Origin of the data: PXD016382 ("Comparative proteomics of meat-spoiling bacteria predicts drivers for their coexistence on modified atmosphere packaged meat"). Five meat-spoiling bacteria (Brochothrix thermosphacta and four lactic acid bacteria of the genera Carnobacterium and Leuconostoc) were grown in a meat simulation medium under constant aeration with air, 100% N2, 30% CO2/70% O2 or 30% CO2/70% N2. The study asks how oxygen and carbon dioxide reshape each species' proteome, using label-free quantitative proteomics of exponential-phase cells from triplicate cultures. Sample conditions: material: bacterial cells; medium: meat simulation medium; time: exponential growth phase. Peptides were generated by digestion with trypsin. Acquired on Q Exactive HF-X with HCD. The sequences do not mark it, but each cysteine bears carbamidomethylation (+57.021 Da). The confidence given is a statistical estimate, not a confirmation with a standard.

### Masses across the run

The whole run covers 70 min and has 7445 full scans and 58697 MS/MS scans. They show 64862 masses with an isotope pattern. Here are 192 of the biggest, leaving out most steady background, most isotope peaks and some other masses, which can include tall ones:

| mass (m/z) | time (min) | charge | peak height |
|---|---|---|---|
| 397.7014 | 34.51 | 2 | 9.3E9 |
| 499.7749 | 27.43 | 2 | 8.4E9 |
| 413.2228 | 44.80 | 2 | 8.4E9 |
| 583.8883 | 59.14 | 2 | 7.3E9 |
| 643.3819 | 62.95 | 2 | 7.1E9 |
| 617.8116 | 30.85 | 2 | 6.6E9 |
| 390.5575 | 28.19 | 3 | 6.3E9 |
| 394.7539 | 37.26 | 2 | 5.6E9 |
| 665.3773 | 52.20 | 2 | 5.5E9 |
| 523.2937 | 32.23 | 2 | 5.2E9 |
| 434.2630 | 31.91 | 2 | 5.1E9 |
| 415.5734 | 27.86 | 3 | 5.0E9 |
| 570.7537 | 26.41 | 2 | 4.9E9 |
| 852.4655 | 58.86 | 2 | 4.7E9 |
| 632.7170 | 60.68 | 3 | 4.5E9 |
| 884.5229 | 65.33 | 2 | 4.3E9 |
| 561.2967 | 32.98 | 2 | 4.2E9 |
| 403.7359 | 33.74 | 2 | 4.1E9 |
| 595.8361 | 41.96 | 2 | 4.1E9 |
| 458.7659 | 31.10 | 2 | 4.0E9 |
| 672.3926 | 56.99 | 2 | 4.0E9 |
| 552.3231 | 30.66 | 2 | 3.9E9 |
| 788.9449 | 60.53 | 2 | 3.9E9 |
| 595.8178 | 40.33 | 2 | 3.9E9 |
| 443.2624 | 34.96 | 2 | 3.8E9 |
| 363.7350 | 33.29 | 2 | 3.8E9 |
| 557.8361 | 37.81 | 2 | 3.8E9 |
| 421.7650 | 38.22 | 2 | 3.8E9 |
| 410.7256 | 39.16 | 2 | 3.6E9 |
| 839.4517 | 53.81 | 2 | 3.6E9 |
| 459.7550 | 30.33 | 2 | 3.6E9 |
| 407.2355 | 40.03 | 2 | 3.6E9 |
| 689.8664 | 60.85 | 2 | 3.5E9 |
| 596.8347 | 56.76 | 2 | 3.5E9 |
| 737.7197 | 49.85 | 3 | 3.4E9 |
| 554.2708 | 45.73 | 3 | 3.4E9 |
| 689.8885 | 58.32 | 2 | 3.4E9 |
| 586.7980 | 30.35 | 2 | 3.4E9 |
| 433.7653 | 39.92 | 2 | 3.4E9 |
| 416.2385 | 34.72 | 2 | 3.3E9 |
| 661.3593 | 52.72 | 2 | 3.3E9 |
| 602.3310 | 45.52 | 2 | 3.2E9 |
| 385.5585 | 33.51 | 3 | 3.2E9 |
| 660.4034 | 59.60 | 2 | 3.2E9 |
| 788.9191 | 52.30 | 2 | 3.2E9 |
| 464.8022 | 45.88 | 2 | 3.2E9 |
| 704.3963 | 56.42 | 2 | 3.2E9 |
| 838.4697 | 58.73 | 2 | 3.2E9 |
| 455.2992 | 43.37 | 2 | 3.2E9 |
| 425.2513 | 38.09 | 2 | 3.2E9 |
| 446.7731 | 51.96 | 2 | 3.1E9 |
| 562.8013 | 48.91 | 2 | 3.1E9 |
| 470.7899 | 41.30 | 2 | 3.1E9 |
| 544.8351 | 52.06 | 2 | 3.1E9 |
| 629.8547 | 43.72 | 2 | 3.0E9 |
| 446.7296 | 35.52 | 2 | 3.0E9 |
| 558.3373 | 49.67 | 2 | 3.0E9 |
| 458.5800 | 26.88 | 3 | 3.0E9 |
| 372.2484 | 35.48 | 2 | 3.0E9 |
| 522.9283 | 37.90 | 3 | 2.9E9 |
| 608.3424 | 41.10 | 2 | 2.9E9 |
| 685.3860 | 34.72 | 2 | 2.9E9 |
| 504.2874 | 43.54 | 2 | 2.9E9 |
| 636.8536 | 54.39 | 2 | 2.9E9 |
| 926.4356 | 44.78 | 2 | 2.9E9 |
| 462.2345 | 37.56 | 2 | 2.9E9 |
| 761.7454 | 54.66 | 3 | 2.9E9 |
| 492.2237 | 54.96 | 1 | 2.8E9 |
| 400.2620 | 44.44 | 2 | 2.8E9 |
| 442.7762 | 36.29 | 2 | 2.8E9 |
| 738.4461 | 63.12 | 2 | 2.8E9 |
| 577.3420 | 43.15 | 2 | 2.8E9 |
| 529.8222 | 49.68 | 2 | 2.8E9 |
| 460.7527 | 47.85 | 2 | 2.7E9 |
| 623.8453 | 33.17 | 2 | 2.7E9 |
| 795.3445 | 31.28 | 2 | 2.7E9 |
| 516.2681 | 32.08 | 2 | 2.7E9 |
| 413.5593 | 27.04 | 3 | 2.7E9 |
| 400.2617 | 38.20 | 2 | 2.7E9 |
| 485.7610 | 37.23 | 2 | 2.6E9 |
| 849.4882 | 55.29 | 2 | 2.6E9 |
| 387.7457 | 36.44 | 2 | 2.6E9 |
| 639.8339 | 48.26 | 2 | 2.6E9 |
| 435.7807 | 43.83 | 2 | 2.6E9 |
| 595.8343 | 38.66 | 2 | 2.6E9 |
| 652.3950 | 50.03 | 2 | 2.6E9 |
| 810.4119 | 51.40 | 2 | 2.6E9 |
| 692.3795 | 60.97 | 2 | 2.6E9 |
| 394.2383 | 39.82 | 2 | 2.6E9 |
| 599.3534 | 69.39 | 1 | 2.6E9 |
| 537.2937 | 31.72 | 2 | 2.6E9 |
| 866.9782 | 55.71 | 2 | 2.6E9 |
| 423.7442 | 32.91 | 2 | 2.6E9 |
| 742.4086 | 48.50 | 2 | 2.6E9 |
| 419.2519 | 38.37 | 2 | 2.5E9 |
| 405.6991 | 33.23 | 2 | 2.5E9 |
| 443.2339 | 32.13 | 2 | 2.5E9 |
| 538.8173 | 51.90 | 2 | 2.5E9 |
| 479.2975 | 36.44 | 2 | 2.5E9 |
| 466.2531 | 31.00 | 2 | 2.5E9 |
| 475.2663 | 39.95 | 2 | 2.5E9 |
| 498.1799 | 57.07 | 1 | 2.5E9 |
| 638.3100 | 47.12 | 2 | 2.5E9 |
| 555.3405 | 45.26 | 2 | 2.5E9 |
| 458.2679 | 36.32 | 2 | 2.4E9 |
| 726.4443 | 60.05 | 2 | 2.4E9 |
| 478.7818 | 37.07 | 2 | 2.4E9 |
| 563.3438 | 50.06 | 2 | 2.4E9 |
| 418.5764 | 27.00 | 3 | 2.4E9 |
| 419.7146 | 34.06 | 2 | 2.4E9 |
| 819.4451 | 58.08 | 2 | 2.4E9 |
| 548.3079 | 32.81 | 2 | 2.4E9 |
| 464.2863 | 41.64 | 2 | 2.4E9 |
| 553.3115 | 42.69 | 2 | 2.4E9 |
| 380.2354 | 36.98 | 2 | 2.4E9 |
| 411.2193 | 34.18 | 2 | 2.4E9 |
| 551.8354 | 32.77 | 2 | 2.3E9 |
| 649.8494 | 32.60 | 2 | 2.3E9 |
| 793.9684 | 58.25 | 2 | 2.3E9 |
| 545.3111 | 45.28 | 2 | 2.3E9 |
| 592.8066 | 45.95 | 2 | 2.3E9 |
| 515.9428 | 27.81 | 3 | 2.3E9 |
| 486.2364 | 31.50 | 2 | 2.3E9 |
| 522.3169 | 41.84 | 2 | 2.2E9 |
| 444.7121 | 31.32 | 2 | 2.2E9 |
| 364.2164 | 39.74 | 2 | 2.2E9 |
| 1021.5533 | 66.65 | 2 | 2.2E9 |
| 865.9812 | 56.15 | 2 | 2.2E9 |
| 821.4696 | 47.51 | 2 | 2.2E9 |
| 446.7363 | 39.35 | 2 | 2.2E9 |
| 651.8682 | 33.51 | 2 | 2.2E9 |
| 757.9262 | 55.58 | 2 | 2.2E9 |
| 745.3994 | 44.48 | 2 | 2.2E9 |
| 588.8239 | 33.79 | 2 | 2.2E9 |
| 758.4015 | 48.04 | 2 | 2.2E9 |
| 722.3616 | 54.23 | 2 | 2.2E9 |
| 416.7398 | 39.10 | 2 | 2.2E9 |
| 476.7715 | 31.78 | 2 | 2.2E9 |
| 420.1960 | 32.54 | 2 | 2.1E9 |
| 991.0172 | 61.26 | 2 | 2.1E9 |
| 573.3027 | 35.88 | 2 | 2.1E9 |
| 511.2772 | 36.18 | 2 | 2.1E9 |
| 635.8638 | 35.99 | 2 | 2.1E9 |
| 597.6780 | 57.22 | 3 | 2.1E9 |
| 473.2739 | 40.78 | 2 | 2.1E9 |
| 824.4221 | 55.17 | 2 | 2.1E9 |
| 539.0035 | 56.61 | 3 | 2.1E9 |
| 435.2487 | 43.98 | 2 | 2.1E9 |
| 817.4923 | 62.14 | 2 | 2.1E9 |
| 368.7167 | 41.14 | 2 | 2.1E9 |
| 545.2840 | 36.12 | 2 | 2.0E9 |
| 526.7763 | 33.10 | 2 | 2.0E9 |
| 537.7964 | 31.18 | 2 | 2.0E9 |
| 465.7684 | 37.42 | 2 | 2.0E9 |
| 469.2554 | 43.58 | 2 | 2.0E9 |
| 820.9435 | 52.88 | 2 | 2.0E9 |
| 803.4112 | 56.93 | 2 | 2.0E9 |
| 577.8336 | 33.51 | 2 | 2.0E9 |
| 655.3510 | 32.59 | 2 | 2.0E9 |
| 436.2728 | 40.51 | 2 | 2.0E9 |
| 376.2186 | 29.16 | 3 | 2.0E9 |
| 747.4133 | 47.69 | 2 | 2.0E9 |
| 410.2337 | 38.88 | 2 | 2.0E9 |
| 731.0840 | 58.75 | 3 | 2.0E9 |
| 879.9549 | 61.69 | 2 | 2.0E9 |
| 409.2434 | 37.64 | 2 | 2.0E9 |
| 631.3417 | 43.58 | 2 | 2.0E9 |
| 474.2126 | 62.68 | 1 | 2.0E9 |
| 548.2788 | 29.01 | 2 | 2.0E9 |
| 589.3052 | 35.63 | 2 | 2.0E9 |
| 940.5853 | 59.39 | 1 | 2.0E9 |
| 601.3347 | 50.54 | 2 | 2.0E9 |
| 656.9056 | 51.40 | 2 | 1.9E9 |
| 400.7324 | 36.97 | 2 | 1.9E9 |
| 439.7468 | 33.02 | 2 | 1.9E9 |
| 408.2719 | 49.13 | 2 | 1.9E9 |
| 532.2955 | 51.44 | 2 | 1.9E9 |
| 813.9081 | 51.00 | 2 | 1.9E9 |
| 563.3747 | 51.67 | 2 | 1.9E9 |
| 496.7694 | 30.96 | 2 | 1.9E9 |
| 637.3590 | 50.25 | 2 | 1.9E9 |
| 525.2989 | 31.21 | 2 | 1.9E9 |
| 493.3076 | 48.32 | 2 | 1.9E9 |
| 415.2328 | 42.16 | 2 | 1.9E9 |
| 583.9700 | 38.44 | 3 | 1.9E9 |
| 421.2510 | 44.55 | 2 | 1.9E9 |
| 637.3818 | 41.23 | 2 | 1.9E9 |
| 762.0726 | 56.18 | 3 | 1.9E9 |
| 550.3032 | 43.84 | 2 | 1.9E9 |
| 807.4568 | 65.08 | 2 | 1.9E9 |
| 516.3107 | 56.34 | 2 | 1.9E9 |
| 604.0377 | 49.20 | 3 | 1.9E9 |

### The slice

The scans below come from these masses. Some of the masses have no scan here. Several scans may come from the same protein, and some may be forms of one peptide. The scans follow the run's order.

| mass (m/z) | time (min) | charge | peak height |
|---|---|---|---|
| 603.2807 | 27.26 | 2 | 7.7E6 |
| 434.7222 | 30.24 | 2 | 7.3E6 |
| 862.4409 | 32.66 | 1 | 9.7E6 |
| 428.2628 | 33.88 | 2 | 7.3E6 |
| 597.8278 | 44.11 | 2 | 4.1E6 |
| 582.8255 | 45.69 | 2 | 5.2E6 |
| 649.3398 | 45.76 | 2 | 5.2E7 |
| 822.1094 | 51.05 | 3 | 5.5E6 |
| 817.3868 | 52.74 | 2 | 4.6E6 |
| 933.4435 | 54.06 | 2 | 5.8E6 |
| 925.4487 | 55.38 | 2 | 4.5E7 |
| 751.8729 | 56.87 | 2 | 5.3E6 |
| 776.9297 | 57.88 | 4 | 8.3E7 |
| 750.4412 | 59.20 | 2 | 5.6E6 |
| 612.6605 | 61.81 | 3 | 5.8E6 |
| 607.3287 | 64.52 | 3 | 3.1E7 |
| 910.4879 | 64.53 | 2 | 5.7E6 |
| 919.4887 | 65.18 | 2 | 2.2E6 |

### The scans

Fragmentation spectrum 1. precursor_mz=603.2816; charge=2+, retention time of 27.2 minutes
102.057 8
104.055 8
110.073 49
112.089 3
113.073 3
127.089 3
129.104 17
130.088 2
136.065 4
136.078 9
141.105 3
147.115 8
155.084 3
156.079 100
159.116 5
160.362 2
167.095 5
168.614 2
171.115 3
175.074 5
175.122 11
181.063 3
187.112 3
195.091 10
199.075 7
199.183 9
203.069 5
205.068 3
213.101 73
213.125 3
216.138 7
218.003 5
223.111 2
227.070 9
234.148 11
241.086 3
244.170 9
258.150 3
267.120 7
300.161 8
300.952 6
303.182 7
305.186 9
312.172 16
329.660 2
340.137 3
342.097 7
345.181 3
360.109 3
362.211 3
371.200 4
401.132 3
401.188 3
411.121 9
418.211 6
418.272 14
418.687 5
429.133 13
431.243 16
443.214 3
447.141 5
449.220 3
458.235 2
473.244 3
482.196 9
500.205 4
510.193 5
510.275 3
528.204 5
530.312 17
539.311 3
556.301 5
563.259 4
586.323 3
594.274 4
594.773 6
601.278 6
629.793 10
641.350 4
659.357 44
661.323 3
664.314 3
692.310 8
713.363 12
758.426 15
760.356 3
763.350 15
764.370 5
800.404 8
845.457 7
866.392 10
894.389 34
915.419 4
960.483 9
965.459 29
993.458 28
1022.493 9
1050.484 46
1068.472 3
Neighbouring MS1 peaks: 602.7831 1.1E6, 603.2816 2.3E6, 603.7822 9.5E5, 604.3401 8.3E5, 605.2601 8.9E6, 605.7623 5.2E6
Peaks accounted for: 156.079: y1 | 213.101: y2 | 312.172: y3 | 443.214: y4 | 449.220: b3 | 563.259: b4 | 692.310: b5 | 763.350: b6 | 894.389: b7 | 993.458: b8 | 1050.484: b9 | 195.091: y2-H2O | 664.314: a5 | 866.392: a7 | 965.459: a8 | 1022.493: a9 | 594.274: precursor-H2O^2 | 594.773: precursor-NH3^2 | 102.057: imm(E) | 104.055: imm(M) | 110.073: imm(H) | 112.089: imm(R-NH3) | 136.078: imm(Y)
Likeliest peptide: RYENEAMVGH
Posterior probability: 0.99

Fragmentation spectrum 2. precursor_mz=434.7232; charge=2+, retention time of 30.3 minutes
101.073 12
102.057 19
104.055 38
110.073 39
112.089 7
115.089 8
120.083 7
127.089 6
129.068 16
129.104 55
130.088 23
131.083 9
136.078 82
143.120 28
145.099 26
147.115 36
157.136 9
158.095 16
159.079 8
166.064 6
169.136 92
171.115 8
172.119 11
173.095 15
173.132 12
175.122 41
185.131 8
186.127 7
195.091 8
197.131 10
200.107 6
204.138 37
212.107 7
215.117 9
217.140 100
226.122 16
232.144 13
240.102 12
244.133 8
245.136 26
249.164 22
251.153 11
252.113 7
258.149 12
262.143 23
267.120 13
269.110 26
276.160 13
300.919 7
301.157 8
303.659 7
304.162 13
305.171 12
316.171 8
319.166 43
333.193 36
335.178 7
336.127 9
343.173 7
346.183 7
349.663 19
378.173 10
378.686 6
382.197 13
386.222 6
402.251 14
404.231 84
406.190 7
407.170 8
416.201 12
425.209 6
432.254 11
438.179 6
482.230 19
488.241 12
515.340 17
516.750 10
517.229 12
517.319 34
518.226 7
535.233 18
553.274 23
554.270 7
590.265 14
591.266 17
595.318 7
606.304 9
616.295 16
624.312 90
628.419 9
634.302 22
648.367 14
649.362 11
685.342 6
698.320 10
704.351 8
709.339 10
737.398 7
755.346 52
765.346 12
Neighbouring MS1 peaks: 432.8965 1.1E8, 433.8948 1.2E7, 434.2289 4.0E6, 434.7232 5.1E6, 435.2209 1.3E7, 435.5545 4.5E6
Peaks accounted for: 147.115: y1 | 262.143: y2 | 425.209: y3 | 482.230: y4 | 553.274: y5 | 624.312: y6 | 755.346: y7 | 378.173: y7^2 | 245.136: b2 | 316.171: b3 | 129.104: y1-H2O | 130.088: y1-NH3 | 244.133: y2-H2O | 606.304: y6-H2O | 217.140: a2 | 200.107: internal AAG | 104.055: imm(M) | 136.078: imm(Y)
Likeliest peptide: LMAAGYDK
Posterior probability: 0.99

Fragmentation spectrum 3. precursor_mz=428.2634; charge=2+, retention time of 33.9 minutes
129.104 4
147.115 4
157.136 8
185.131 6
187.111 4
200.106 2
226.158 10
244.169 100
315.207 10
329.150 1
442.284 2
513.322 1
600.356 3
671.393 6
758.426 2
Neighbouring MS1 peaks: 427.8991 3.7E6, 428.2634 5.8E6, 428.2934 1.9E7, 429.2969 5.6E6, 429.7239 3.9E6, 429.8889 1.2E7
Peaks accounted for: 442.284: y4 | 513.322: y5 | 600.356: y6 | 671.393: y7 | 185.131: b2 | 157.136: a2
Likeliest peptide: AIASAGIPR
Posterior probability: 0.95

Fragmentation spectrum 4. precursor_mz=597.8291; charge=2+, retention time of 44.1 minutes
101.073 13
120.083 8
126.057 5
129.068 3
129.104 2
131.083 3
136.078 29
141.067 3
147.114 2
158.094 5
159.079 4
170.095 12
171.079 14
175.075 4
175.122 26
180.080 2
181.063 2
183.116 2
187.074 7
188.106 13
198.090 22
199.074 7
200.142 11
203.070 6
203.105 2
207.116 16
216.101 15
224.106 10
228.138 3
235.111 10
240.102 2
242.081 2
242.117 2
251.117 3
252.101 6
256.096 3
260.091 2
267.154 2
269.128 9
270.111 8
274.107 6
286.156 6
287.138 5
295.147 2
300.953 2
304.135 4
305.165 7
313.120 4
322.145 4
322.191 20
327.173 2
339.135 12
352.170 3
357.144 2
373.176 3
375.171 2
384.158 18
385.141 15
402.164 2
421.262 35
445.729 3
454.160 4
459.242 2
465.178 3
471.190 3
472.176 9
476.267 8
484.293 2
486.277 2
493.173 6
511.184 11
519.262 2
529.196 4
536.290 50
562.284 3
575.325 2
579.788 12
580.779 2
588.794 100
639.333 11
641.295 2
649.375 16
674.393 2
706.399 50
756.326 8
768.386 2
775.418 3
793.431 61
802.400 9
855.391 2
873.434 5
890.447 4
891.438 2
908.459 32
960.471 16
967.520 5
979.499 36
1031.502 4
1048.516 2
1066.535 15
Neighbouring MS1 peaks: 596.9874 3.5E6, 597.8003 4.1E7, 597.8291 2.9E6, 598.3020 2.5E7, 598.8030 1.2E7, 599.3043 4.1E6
Peaks accounted for: nothing assigned
Likeliest peptide: no peptide assigned

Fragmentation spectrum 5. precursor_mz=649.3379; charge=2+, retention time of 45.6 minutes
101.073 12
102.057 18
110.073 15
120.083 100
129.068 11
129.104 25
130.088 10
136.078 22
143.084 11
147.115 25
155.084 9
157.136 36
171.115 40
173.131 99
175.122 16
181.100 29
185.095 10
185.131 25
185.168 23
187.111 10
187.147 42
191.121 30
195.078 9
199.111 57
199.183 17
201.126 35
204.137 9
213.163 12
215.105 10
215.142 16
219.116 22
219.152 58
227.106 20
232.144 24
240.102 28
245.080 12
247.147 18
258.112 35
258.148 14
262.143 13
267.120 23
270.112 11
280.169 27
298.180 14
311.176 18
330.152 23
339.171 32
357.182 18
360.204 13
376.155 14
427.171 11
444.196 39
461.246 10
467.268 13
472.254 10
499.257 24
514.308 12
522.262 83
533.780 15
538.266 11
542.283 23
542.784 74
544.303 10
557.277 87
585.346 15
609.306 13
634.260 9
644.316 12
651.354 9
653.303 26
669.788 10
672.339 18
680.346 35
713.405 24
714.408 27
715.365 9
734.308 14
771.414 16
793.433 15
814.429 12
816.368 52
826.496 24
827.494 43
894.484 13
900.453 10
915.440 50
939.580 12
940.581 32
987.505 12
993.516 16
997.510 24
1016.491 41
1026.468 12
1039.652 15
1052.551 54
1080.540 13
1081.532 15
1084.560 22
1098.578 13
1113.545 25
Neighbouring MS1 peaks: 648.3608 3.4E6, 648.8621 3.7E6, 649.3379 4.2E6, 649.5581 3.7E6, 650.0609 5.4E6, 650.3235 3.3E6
Peaks accounted for: 147.115: y1 | 262.143: y2 | 522.262: y4 | 653.303: y5 | 816.368: y6 | 915.440: y7 | 1016.491: y8 | 1113.545: y9 | 557.277: y9^2 | 185.131: b2 | 129.104: y1-H2O | 130.088: y1-NH3 | 157.136: a2 | 280.169: internal PTV-H2O | 298.180: internal PTV | 376.155: internal PYD | 461.246: internal PTVY | 136.078: imm(Y)
Likeliest peptide: IAPTVYMPYDK
Posterior probability: 0.99
Likely also present: EQVIIQAPLER [z=2] - 175.122: y1 | 258.112: b2 | 357.182: b3 | 514.308: y4 | 585.346: y5 | 713.405: y6 | 939.580: y8

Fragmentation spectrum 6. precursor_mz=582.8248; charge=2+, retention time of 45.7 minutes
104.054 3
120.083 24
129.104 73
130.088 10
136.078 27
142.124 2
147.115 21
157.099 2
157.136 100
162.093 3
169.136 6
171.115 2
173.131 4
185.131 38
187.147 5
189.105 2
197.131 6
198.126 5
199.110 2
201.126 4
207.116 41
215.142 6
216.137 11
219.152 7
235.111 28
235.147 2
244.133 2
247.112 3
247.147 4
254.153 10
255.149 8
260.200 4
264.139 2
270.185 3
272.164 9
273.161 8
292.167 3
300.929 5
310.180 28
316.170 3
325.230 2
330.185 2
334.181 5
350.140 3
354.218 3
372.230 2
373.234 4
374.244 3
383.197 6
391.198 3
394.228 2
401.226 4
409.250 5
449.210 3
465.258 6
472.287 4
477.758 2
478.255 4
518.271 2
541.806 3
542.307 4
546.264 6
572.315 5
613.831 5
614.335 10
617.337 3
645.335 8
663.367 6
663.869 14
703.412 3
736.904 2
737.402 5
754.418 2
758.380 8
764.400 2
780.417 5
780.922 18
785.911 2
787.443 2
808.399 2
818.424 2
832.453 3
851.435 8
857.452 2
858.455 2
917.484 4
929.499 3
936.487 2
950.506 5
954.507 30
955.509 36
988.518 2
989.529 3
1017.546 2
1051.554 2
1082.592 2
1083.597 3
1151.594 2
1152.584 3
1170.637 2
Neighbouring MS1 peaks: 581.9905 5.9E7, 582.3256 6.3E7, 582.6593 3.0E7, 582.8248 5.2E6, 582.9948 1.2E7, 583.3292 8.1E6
Peaks accounted for: 147.115: y1 | 260.200: y2 | 374.244: y4 | 764.400: y7 | 851.435: y8 | 950.506: y9 | 1051.554: y10 | 215.142: b2 | 129.104: y1-H2O | 130.088: y1-NH3 | 197.131: b2-H2O | 645.335: b6-NH3 | 187.147: a2 | 120.083: imm(F)
Likeliest peptide: LTVSNFEGGLK
Posterior probability: 0.90
Likely also present: AISFVGSKPVGEYVYK [z=3] - 185.131: b2 | 272.164: b3 | 310.180: y2 | 409.250: y3 | 572.315: y4 | 758.380: y6 | 857.452: y7 | 954.507: y8

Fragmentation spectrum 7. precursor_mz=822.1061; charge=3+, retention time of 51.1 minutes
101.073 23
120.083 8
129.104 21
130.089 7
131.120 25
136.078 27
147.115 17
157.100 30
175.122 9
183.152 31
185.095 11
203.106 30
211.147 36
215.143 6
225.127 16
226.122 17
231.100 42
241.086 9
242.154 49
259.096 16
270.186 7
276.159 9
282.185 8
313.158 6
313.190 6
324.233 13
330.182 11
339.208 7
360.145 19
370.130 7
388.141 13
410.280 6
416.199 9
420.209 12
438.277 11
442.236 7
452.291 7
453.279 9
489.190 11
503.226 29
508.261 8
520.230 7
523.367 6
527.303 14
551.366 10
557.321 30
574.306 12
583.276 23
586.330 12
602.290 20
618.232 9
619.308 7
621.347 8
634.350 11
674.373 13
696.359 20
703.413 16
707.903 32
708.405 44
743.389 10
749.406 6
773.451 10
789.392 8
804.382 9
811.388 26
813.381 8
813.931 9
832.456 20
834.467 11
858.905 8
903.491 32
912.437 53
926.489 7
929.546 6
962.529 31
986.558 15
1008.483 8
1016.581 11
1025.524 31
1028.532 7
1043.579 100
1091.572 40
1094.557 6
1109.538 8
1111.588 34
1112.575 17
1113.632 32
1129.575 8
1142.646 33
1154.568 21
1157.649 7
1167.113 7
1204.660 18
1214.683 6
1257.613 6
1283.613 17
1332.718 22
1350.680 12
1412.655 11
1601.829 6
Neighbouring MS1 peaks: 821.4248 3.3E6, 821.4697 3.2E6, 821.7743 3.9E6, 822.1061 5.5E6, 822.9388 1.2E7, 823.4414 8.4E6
Peaks accounted for: 147.115: y1 | 703.413: y6 | 832.456: y7 | 903.491: y8 | 1016.581: y9 | 1113.632: y10 | 557.321: y10^2 | 1214.683: y11 | 1601.829: y15 | 926.489: y17^2 | 1111.588: y21^2 | 242.154: b2 | 313.190: b3 | 749.406: b7 | 1350.680: b13 | 129.104: y1-H2O | 130.089: y1-NH3 | 1167.113: y22-NH3^2 | 225.127: b2-NH3 | 101.073: imm(Q)
Likeliest peptide: IQADAIHIGQSDTPLAETVEQVK isolated at M+1
Posterior probability: 0.99

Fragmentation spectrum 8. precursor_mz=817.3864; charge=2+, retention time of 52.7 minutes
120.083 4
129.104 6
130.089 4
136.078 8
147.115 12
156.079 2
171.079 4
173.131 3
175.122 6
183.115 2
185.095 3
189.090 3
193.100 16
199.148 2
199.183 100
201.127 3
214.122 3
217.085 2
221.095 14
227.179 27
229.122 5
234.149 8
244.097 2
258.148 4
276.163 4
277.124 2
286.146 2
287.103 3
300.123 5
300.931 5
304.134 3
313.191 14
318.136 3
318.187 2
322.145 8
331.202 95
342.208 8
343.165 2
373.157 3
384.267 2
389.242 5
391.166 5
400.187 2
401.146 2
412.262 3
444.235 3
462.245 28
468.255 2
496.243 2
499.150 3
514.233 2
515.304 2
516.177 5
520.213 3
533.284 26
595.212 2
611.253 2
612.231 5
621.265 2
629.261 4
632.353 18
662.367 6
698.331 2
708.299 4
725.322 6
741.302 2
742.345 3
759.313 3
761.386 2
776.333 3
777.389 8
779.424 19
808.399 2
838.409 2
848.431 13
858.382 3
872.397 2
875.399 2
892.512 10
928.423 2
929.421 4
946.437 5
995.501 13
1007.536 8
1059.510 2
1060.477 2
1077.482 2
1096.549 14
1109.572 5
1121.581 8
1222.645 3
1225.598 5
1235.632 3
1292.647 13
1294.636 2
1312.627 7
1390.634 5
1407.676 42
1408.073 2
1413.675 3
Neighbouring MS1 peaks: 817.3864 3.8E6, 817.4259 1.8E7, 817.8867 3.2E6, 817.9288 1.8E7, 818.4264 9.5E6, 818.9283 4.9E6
Peaks accounted for: 147.115: y1 | 276.163: y2 | 389.242: y3 | 662.367: y5 | 777.389: y6 | 848.431: y7 | 995.501: y8 | 1096.549: y9 | 1225.598: y10 | 1312.627: y11 | 1413.675: y12 | 221.095: b2 | 322.145: b3 | 129.104: y1-H2O | 130.089: y1-NH3 | 258.148: y2-H2O | 698.331: y12-H2O^2 | 304.134: b3-H2O | 391.166: b4-H2O | 520.213: b5-H2O | 621.265: b6-H2O | 193.100: a2 | 300.123: internal TSE-H2O | 318.136: internal TSE | 120.083: imm(F) | 136.078: imm(Y)
Likeliest peptide: GYTSETFADCLLEK
Posterior probability: 0.99

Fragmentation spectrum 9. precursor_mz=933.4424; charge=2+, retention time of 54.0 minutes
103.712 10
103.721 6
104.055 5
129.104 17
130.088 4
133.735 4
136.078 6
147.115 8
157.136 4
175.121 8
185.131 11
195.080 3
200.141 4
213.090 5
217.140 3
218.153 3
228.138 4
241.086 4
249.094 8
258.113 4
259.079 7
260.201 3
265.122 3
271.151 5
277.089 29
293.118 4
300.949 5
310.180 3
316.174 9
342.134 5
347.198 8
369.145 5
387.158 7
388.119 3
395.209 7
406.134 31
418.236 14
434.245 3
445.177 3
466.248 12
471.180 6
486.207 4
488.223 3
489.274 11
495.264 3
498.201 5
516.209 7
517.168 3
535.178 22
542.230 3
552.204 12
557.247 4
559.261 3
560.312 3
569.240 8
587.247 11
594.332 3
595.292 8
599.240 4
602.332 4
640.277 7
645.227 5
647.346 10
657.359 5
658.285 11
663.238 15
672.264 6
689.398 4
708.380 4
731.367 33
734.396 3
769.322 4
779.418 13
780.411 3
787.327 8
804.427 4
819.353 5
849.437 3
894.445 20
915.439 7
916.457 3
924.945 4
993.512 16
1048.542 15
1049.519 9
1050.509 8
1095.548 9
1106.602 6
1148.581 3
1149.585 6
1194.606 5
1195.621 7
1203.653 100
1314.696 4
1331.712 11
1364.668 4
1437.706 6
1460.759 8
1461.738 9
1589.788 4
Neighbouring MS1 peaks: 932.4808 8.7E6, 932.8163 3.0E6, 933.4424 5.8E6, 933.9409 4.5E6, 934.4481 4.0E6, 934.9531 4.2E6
Peaks accounted for: 175.121: y1 | 395.209: y3 | 466.248: y4 | 595.292: y5 | 708.380: y6 | 779.418: y7 | 894.445: y8 | 993.512: y9 | 1106.602: y10 | 1203.653: y11 | 602.332: y11^2 | 1331.712: y12 | 1460.759: y13 | 277.089: b2 | 406.134: b3 | 535.178: b4 | 663.238: b5 | 1314.696: y12-NH3 | 657.359: y12-H2O^2 | 213.090: b2-CH4SO | 259.079: b2-H2O | 342.134: b3-CH4SO | 388.119: b3-H2O | 471.180: b4-CH4SO | 517.168: b4-H2O | 599.240: b5-CH4SO | 645.227: b5-H2O | 249.094: a2 | 157.136: internal AL-CO | 185.131: internal AL | 258.113: internal EQ | 369.145: internal EEQ-H2O | 387.158: internal EEQ | 104.055: imm(M) | 136.078: imm(Y)
Likeliest peptide: M(ox)EEEQPIVDALEAGYR
Posterior probability: 0.90

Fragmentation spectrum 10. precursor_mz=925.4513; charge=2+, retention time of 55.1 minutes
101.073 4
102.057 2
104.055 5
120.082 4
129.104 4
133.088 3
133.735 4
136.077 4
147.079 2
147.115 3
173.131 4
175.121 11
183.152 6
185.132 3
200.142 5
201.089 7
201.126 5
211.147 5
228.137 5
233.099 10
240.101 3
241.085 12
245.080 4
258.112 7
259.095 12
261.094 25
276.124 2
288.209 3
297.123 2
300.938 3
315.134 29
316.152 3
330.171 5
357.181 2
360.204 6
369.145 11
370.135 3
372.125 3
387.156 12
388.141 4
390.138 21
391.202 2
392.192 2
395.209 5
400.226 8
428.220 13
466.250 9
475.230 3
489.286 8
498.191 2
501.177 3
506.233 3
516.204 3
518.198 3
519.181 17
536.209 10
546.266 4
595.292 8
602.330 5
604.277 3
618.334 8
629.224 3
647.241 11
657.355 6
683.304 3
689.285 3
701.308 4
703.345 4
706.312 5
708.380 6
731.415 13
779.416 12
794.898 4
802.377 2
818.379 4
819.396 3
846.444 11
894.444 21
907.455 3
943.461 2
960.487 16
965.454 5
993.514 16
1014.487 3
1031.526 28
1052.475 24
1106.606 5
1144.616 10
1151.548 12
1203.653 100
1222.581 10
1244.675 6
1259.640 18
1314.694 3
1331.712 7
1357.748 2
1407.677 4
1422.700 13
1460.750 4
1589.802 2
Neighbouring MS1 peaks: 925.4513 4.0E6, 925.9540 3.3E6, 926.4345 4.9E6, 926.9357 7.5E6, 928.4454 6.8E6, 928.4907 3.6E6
Compared with scan 9, the neutral mass is about 15.98 Da lighter. The peaks in common include that scan's y7, y8, y9, y10, y11, y11^2, y12 and y13. Moved by the same mass: scan 9's b5 to 647.241.
Peaks accounted for: 175.121: y1 | 395.209: y3 | 466.250: y4 | 595.292: y5 | 708.380: y6 | 779.416: y7 | 894.444: y8 | 993.514: y9 | 1106.606: y10 | 1203.653: y11 | 602.330: y11^2 | 1331.712: y12 | 1460.750: y13 | 1589.802: y14 | 261.094: b2 | 390.138: b3 | 519.181: b4 | 647.241: b5 | 1314.694: y12-NH3 | 657.355: y12-H2O^2 | 372.125: b3-H2O | 501.177: b4-H2O | 233.099: a2 | 183.152: internal PI-CO | 185.132: internal AL | 201.089: internal EA | 211.147: internal PI | 240.101: internal EQ-H2O | 241.085: internal EE-H2O | 258.112: internal EQ | 259.095: internal EE | 369.145: internal EEQ-H2O | 387.156: internal EEQ | 388.141: internal EEE | 516.204: internal EEEQ | 101.073: imm(Q) | 102.057: imm(E) | 104.055: imm(M) | 136.077: imm(Y)
Likeliest peptide: MEEEQPIVDALEAGYR
Posterior probability: 0.99
Likely also present: SLDEGQAVSFDVEDGQR [z=2] - 201.126: b2 | 316.152: b3 | 360.204: y3 | 475.230: y4 | 604.277: y5 | 703.345: y6 | 818.379: y7 | 1052.475: y9 | 1151.548: y10 | 1222.581: y11 | 1407.677: y13

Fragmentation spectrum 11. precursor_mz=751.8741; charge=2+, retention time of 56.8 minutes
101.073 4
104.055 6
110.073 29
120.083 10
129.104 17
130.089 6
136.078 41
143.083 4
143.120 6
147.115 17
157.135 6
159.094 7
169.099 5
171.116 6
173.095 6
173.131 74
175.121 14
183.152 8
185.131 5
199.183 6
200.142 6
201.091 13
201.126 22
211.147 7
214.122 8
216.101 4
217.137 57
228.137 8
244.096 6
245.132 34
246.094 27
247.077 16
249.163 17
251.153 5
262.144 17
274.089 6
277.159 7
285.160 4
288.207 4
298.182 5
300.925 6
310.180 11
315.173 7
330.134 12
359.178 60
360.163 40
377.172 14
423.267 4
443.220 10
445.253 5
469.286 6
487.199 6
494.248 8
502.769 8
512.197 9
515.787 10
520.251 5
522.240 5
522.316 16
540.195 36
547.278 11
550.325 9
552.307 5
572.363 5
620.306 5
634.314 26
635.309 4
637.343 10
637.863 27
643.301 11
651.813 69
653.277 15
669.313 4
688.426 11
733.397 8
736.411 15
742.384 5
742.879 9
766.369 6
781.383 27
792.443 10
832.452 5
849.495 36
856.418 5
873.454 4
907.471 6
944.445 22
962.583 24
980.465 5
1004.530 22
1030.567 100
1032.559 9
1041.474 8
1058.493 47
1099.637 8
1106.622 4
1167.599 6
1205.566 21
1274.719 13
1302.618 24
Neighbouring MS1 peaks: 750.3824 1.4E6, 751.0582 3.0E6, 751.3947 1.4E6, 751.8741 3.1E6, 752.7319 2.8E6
Peaks accounted for: 147.115: y1 | 262.144: y2 | 377.172: y3 | 547.278: y5 | 634.314: y6 | 781.383: y7 | 944.445: y8 | 1058.493: y9 | 1205.566: y10 | 1302.618: y11 | 651.813: y11^2 | 201.126: b2 | 298.182: b3 | 445.253: b4 | 129.104: y1-H2O | 130.089: y1-NH3 | 1041.474: y9-NH3 | 643.301: y11-NH3^2 | 173.131: a2 | 359.178: internal PFN | 522.240: internal PFNY | 669.313: internal PFNYF | 120.083: imm(F) | 136.078: imm(Y)
Likeliest peptide: SLPFNYFSGIDDK
Posterior probability: 0.99

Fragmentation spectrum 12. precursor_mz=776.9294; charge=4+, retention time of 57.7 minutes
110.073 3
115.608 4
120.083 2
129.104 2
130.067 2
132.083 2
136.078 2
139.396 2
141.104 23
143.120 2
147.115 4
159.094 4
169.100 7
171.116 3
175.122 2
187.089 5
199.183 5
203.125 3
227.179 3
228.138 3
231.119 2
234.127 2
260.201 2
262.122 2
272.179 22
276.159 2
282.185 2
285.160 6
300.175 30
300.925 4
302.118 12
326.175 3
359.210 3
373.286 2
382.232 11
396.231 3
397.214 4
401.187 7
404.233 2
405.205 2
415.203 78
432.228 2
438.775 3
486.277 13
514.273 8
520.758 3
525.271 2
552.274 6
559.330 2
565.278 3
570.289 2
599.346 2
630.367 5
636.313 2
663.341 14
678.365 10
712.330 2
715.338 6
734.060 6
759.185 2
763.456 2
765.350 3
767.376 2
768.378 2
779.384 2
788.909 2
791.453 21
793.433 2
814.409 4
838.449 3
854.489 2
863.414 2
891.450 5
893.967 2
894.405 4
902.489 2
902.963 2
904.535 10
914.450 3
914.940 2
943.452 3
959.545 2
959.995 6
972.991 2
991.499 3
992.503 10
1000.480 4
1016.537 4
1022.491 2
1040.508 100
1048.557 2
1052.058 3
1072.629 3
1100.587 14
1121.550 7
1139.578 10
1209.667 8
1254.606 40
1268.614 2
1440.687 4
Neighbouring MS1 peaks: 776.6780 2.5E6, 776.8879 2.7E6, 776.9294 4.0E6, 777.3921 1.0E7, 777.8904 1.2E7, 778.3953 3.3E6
Peaks accounted for: 147.115: y1 | 260.201: y2 | 373.286: y3 | 1209.667: y10 | 788.909: y13^2 | 838.449: y14^2 | 902.489: y15^2 | 959.995: y16^2 | 1016.537: y17^2 | 1052.058: y18^2 | 1100.587: y19^2 | 734.060: y19^3 | 227.179: b2 | 678.365: b6 | 791.453: b7 | 396.231: b7^2 | 904.535: b8 | 1072.629: b10 | 129.104: y1-H2O | 893.967: y15-NH3^2 | 199.183: a2 | 763.456: a7 | 110.073: imm(H) | 120.083: imm(F) | 136.078: imm(Y)
Likeliest peptide: LLAEHNIIPAIDQVETHPYFSQVDLIK isolated at M+1
Posterior probability: 0.99

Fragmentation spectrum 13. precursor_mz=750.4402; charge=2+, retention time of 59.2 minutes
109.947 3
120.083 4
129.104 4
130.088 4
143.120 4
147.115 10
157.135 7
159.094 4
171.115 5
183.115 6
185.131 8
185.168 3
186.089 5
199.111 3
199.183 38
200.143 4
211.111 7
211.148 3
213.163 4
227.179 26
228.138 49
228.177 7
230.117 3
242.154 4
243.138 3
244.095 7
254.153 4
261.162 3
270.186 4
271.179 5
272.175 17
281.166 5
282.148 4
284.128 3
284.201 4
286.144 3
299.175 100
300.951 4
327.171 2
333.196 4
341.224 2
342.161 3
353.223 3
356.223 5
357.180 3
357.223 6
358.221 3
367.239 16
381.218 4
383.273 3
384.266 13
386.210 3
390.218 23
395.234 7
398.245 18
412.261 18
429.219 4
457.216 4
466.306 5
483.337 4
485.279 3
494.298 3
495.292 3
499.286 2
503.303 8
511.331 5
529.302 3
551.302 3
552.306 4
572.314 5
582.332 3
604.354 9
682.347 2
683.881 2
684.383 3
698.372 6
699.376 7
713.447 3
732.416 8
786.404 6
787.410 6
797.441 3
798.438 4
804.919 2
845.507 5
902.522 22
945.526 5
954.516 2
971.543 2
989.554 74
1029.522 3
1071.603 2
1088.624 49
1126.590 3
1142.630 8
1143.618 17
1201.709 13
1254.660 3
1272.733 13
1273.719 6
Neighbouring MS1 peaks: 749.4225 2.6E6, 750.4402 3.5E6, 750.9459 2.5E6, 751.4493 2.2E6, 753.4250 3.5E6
Peaks accounted for: 147.115: y1 | 333.196: y2 | 390.218: y3 | 503.303: y4 | 604.354: y5 | 732.416: y6 | 845.507: y7 | 902.522: y8 | 989.554: y9 | 1088.624: y10 | 1201.709: y11 | 228.138: b2 | 299.175: b3 | 412.261: b4 | 511.331: b5 | 129.104: y1-H2O | 130.088: y1-NH3 | 971.543: y9-H2O | 1071.603: y10-NH3 | 211.111: b2-NH3 | 281.166: b3-H2O | 282.148: b3-NH3 | 395.234: b4-NH3 | 200.143: a2 | 271.179: a3 | 384.266: a4 | 483.337: a5 | 143.120: internal GL-CO | 157.135: internal AL-CO | 171.115: internal GL | 185.131: internal AL | 185.168: internal LV-CO | 186.089: internal NA | 213.163: internal LV | 230.117: internal QT | 242.154: internal LQ | 284.201: internal ALV | 386.210: internal SGLQ | 398.245: internal NALV | 159.094: imm(W)
Likeliest peptide: LNALVSGLQTIGWK
Posterior probability: 0.90

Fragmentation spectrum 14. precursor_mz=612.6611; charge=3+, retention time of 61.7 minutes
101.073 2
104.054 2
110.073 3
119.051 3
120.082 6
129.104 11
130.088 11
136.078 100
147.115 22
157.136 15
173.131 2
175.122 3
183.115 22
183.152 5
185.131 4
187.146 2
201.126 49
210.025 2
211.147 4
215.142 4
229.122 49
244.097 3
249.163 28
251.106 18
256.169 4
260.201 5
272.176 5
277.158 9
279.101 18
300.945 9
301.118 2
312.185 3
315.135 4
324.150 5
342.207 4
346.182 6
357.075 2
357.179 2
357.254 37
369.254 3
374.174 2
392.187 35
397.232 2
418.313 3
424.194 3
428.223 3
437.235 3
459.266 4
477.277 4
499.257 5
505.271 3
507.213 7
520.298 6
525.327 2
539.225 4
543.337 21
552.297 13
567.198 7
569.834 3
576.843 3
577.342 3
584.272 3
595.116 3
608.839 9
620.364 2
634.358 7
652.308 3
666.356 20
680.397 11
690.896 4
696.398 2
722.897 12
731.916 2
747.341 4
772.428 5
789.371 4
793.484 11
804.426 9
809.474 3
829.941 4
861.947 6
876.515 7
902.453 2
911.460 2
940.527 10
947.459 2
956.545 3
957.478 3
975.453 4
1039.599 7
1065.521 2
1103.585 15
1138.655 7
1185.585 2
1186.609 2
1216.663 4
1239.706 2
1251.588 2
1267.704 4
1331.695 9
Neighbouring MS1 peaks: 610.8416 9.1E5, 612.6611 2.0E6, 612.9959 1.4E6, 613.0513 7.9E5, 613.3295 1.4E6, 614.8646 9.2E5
Peaks accounted for: 147.115: y1 | 260.201: y2 | 357.254: y3 | 543.337: y4 | 680.397: y5 | 793.484: y6 | 940.527: y7 | 1103.585: y8 | 552.297: y8^2 | 1216.663: y9 | 608.839: y9^2 | 1331.695: y10 | 666.356: y10^2 | 722.897: y11^2 | 804.426: y12^2 | 861.947: y13^2 | 229.122: b2 | 392.187: b3 | 505.271: b4 | 129.104: y1-H2O | 130.088: y1-NH3 | 525.327: y4-H2O | 876.515: y7-CH4SO | 520.298: y8-CH4SO^2 | 576.843: y9-CH4SO^2 | 1267.704: y10-CH4SO | 634.358: y10-CH4SO^2 | 690.896: y11-CH4SO^2 | 772.428: y12-CH4SO^2 | 829.941: y13-CH4SO^2 | 374.174: b3-H2O | 201.126: a2 | 477.277: a4 | 183.152: internal PI-CO | 211.147: internal PI | 249.163: internal YL-CO | 251.106: internal DY-CO | 277.158: internal YL | 279.101: internal DY | 324.150: internal HW | 342.207: internal LDL | 397.232: internal WPI | 424.194: internal LYM(ox) | 437.235: internal IHW | 507.213: internal DYLD | 539.225: internal DLYM(ox) | 584.272: internal M(ox)IHW | 104.054: imm(M) | 110.073: imm(H) | 136.078: imm(Y) | 577.342: y9-CH4SO^2 M+1
Likeliest peptide: LDYLDLYM(ox)IHWPIK
Posterior probability: 0.99

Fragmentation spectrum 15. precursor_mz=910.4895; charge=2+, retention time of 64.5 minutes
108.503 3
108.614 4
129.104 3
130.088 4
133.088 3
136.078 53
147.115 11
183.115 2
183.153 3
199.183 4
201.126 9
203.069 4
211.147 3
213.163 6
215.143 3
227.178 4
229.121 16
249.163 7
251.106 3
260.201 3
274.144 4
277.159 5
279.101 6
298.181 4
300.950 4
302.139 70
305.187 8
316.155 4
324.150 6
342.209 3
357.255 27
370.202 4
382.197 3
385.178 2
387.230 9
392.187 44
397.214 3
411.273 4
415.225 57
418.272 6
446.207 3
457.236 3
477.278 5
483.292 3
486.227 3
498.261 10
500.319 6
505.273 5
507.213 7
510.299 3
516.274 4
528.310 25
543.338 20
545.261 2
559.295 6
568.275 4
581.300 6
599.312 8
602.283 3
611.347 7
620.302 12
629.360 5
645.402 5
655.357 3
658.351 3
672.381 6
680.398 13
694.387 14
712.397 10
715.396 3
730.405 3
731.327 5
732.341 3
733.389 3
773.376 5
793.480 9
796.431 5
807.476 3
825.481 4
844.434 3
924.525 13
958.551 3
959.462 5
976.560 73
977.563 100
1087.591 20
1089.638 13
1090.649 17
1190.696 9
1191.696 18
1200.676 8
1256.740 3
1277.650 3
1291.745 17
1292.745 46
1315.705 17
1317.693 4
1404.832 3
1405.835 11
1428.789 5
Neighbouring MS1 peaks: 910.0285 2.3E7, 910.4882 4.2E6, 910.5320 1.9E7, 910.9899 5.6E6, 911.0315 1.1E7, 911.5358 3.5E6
Against scan 14, the neutral mass is about 16.00 Da lighter. Shared peaks include scan 14's b3, b4, y1, y2, y3, y4, y5 and y6. Shifted by that mass, divided by the ion's charge: scan 14's y7 to 924.525, y8 to 1087.591, y9 to 1200.676, y10 to 1315.705, y10^2 to 658.351.
Peaks accounted for: 147.115: y1 | 260.201: y2 | 357.255: y3 | 543.338: y4 | 680.398: y5 | 793.480: y6 | 924.525: y7 | 1087.591: y8 | 1200.676: y9 | 1315.705: y10 | 658.351: y10^2 | 1428.789: y11 | 796.431: y12^2 | 229.121: b2 | 392.187: b3 | 505.273: b4 | 620.302: b5 | 733.389: b6 | 1277.650: b10 | 129.104: y1-H2O | 130.088: y1-NH3 | 201.126: a2 | 477.278: a4 | 342.209: internal LDL | 382.197: internal MIH | 507.213: internal DYLD | 545.261: internal YMIH | 568.275: internal MIHW | 136.078: imm(Y)
Likeliest peptide: LDYLDLYMIHWPIK
Posterior probability: 0.99
Likely also present: SDVLITTIPSFNLLSAK [z=2] - 203.069: b2 | 302.139: b3 | 305.187: y3 | 415.225: b4 | 418.272: y4 | 528.310: b5 | 629.360: b6 | 645.402: y6 | 730.405: b7 | 976.560: y9 | 1089.638: y10 | 1190.696: y11 | 1291.745: y12 | 1404.832: y13

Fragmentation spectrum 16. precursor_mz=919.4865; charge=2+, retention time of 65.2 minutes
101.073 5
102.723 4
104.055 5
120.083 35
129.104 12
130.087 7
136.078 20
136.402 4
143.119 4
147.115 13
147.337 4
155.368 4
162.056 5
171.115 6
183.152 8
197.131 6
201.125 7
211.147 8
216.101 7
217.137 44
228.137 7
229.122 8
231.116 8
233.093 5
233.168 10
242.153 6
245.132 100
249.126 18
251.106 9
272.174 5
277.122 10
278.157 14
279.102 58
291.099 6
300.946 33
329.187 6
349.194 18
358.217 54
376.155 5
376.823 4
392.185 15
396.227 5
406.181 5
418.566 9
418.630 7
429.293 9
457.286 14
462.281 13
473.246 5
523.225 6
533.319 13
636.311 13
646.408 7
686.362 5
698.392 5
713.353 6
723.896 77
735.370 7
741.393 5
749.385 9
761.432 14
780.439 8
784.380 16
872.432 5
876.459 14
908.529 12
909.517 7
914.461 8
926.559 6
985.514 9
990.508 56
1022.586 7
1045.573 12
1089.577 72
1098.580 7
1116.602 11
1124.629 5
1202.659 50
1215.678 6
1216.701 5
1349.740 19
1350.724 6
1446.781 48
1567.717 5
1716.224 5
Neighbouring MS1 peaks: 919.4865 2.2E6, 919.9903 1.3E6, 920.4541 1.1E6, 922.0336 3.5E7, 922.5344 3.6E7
Peaks accounted for: 147.115: y1 | 278.157: y2 | 349.194: y3 | 462.281: y4 | 533.319: y5 | 646.408: y6 | 761.432: y7 | 876.459: y8 | 990.508: y9 | 1089.577: y10 | 1202.659: y11 | 1349.740: y12 | 1446.781: y13 | 723.896: y13^2 | 780.439: y14^2 | 279.102: b2 | 392.185: b3 | 636.311: b5 | 129.104: y1-H2O | 130.087: y1-NH3 | 251.106: a2 | 183.152: internal IP-CO | 201.125: internal DI-CO | 211.147: internal IP | 217.137: internal PF-CO | 229.122: internal DI | 245.132: internal PF | 358.217: internal IPF | 457.286: internal PFIV | 473.246: internal DIPF | 686.362: internal PFIVND | 104.055: imm(M) | 120.083: imm(F) | 136.078: imm(Y)
Likeliest peptide: YDIPFIVNDDIALAMK
Posterior probability: 0.99

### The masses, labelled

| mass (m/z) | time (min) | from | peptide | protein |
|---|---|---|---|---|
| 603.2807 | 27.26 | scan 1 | RYENEAMVGH | ytbE |
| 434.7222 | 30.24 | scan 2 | LMAAGYDK | Fe/B12 periplasmic-binding domain-containing protein (A0A1D2LUY3) |
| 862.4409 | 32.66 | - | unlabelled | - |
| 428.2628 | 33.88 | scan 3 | AIASAGIPR | ytbE |
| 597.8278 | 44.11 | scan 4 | unlabelled | - |
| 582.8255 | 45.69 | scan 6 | LTVSNFEGGLK | Fe/B12 periplasmic-binding domain-containing protein (A0A1D2LUY3) |
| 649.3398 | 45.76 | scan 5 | IAPTVYMPYDK | Fe/B12 periplasmic-binding domain-containing protein (A0A1D2LUY3) |
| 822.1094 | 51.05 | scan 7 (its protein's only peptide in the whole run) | IQADAIHIGQSDTPLAETVEQVK isolated at M+1 | thiE (rests on one peptide) |
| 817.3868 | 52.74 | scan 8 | GYTSETFADCLLEK | mtnE |
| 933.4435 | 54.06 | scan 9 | M(ox)EEEQPIVDALEAGYR | ytbE |
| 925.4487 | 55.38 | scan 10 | MEEEQPIVDALEAGYR | ytbE |
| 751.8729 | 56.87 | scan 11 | SLPFNYFSGIDDK | mtnE |
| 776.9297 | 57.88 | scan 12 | LLAEHNIIPAIDQVETHPYFSQVDLIK isolated at M+1 | ytbE |
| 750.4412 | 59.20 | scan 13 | LNALVSGLQTIGWK | mtnE |
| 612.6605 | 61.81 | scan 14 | LDYLDLYM(ox)IHWPIK | ytbE |
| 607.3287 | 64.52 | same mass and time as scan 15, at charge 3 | LDYLDLYMIHWPIK | ytbE |
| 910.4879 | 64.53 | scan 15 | LDYLDLYMIHWPIK | ytbE |
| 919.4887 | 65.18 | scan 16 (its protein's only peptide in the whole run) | YDIPFIVNDDIALAMK | thiE (rests on one peptide) |

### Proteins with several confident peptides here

- Scans 1, 3, 9, 10, 12, 14 and 15: 5 peptides of Aldo/keto reductase (ytbE, A0A1D2LK16). These scans cover residues 27-42, 49-67, 99-112 and 147-173 of its 275 residues.
- Scans 2, 5 and 6: 3 peptides of Fe/B12 periplasmic-binding domain-containing protein (CNY62_04545, A0A1D2LUY3). These scans cover residues 130-140 and 178-196 of its 310 residues.
- Scans 7 and 16: 2 peptides of Thiamine-phosphate synthase (thiE, A0A291BX92). These scans cover residues 86-124 of its 230 residues.
- Scans 8, 11 and 13: 3 peptides of Aspartate aminotransferase (mtnE, A0A1D2LZ78). These scans cover residues 12-24, 304-317 and 334-347 of its 390 residues.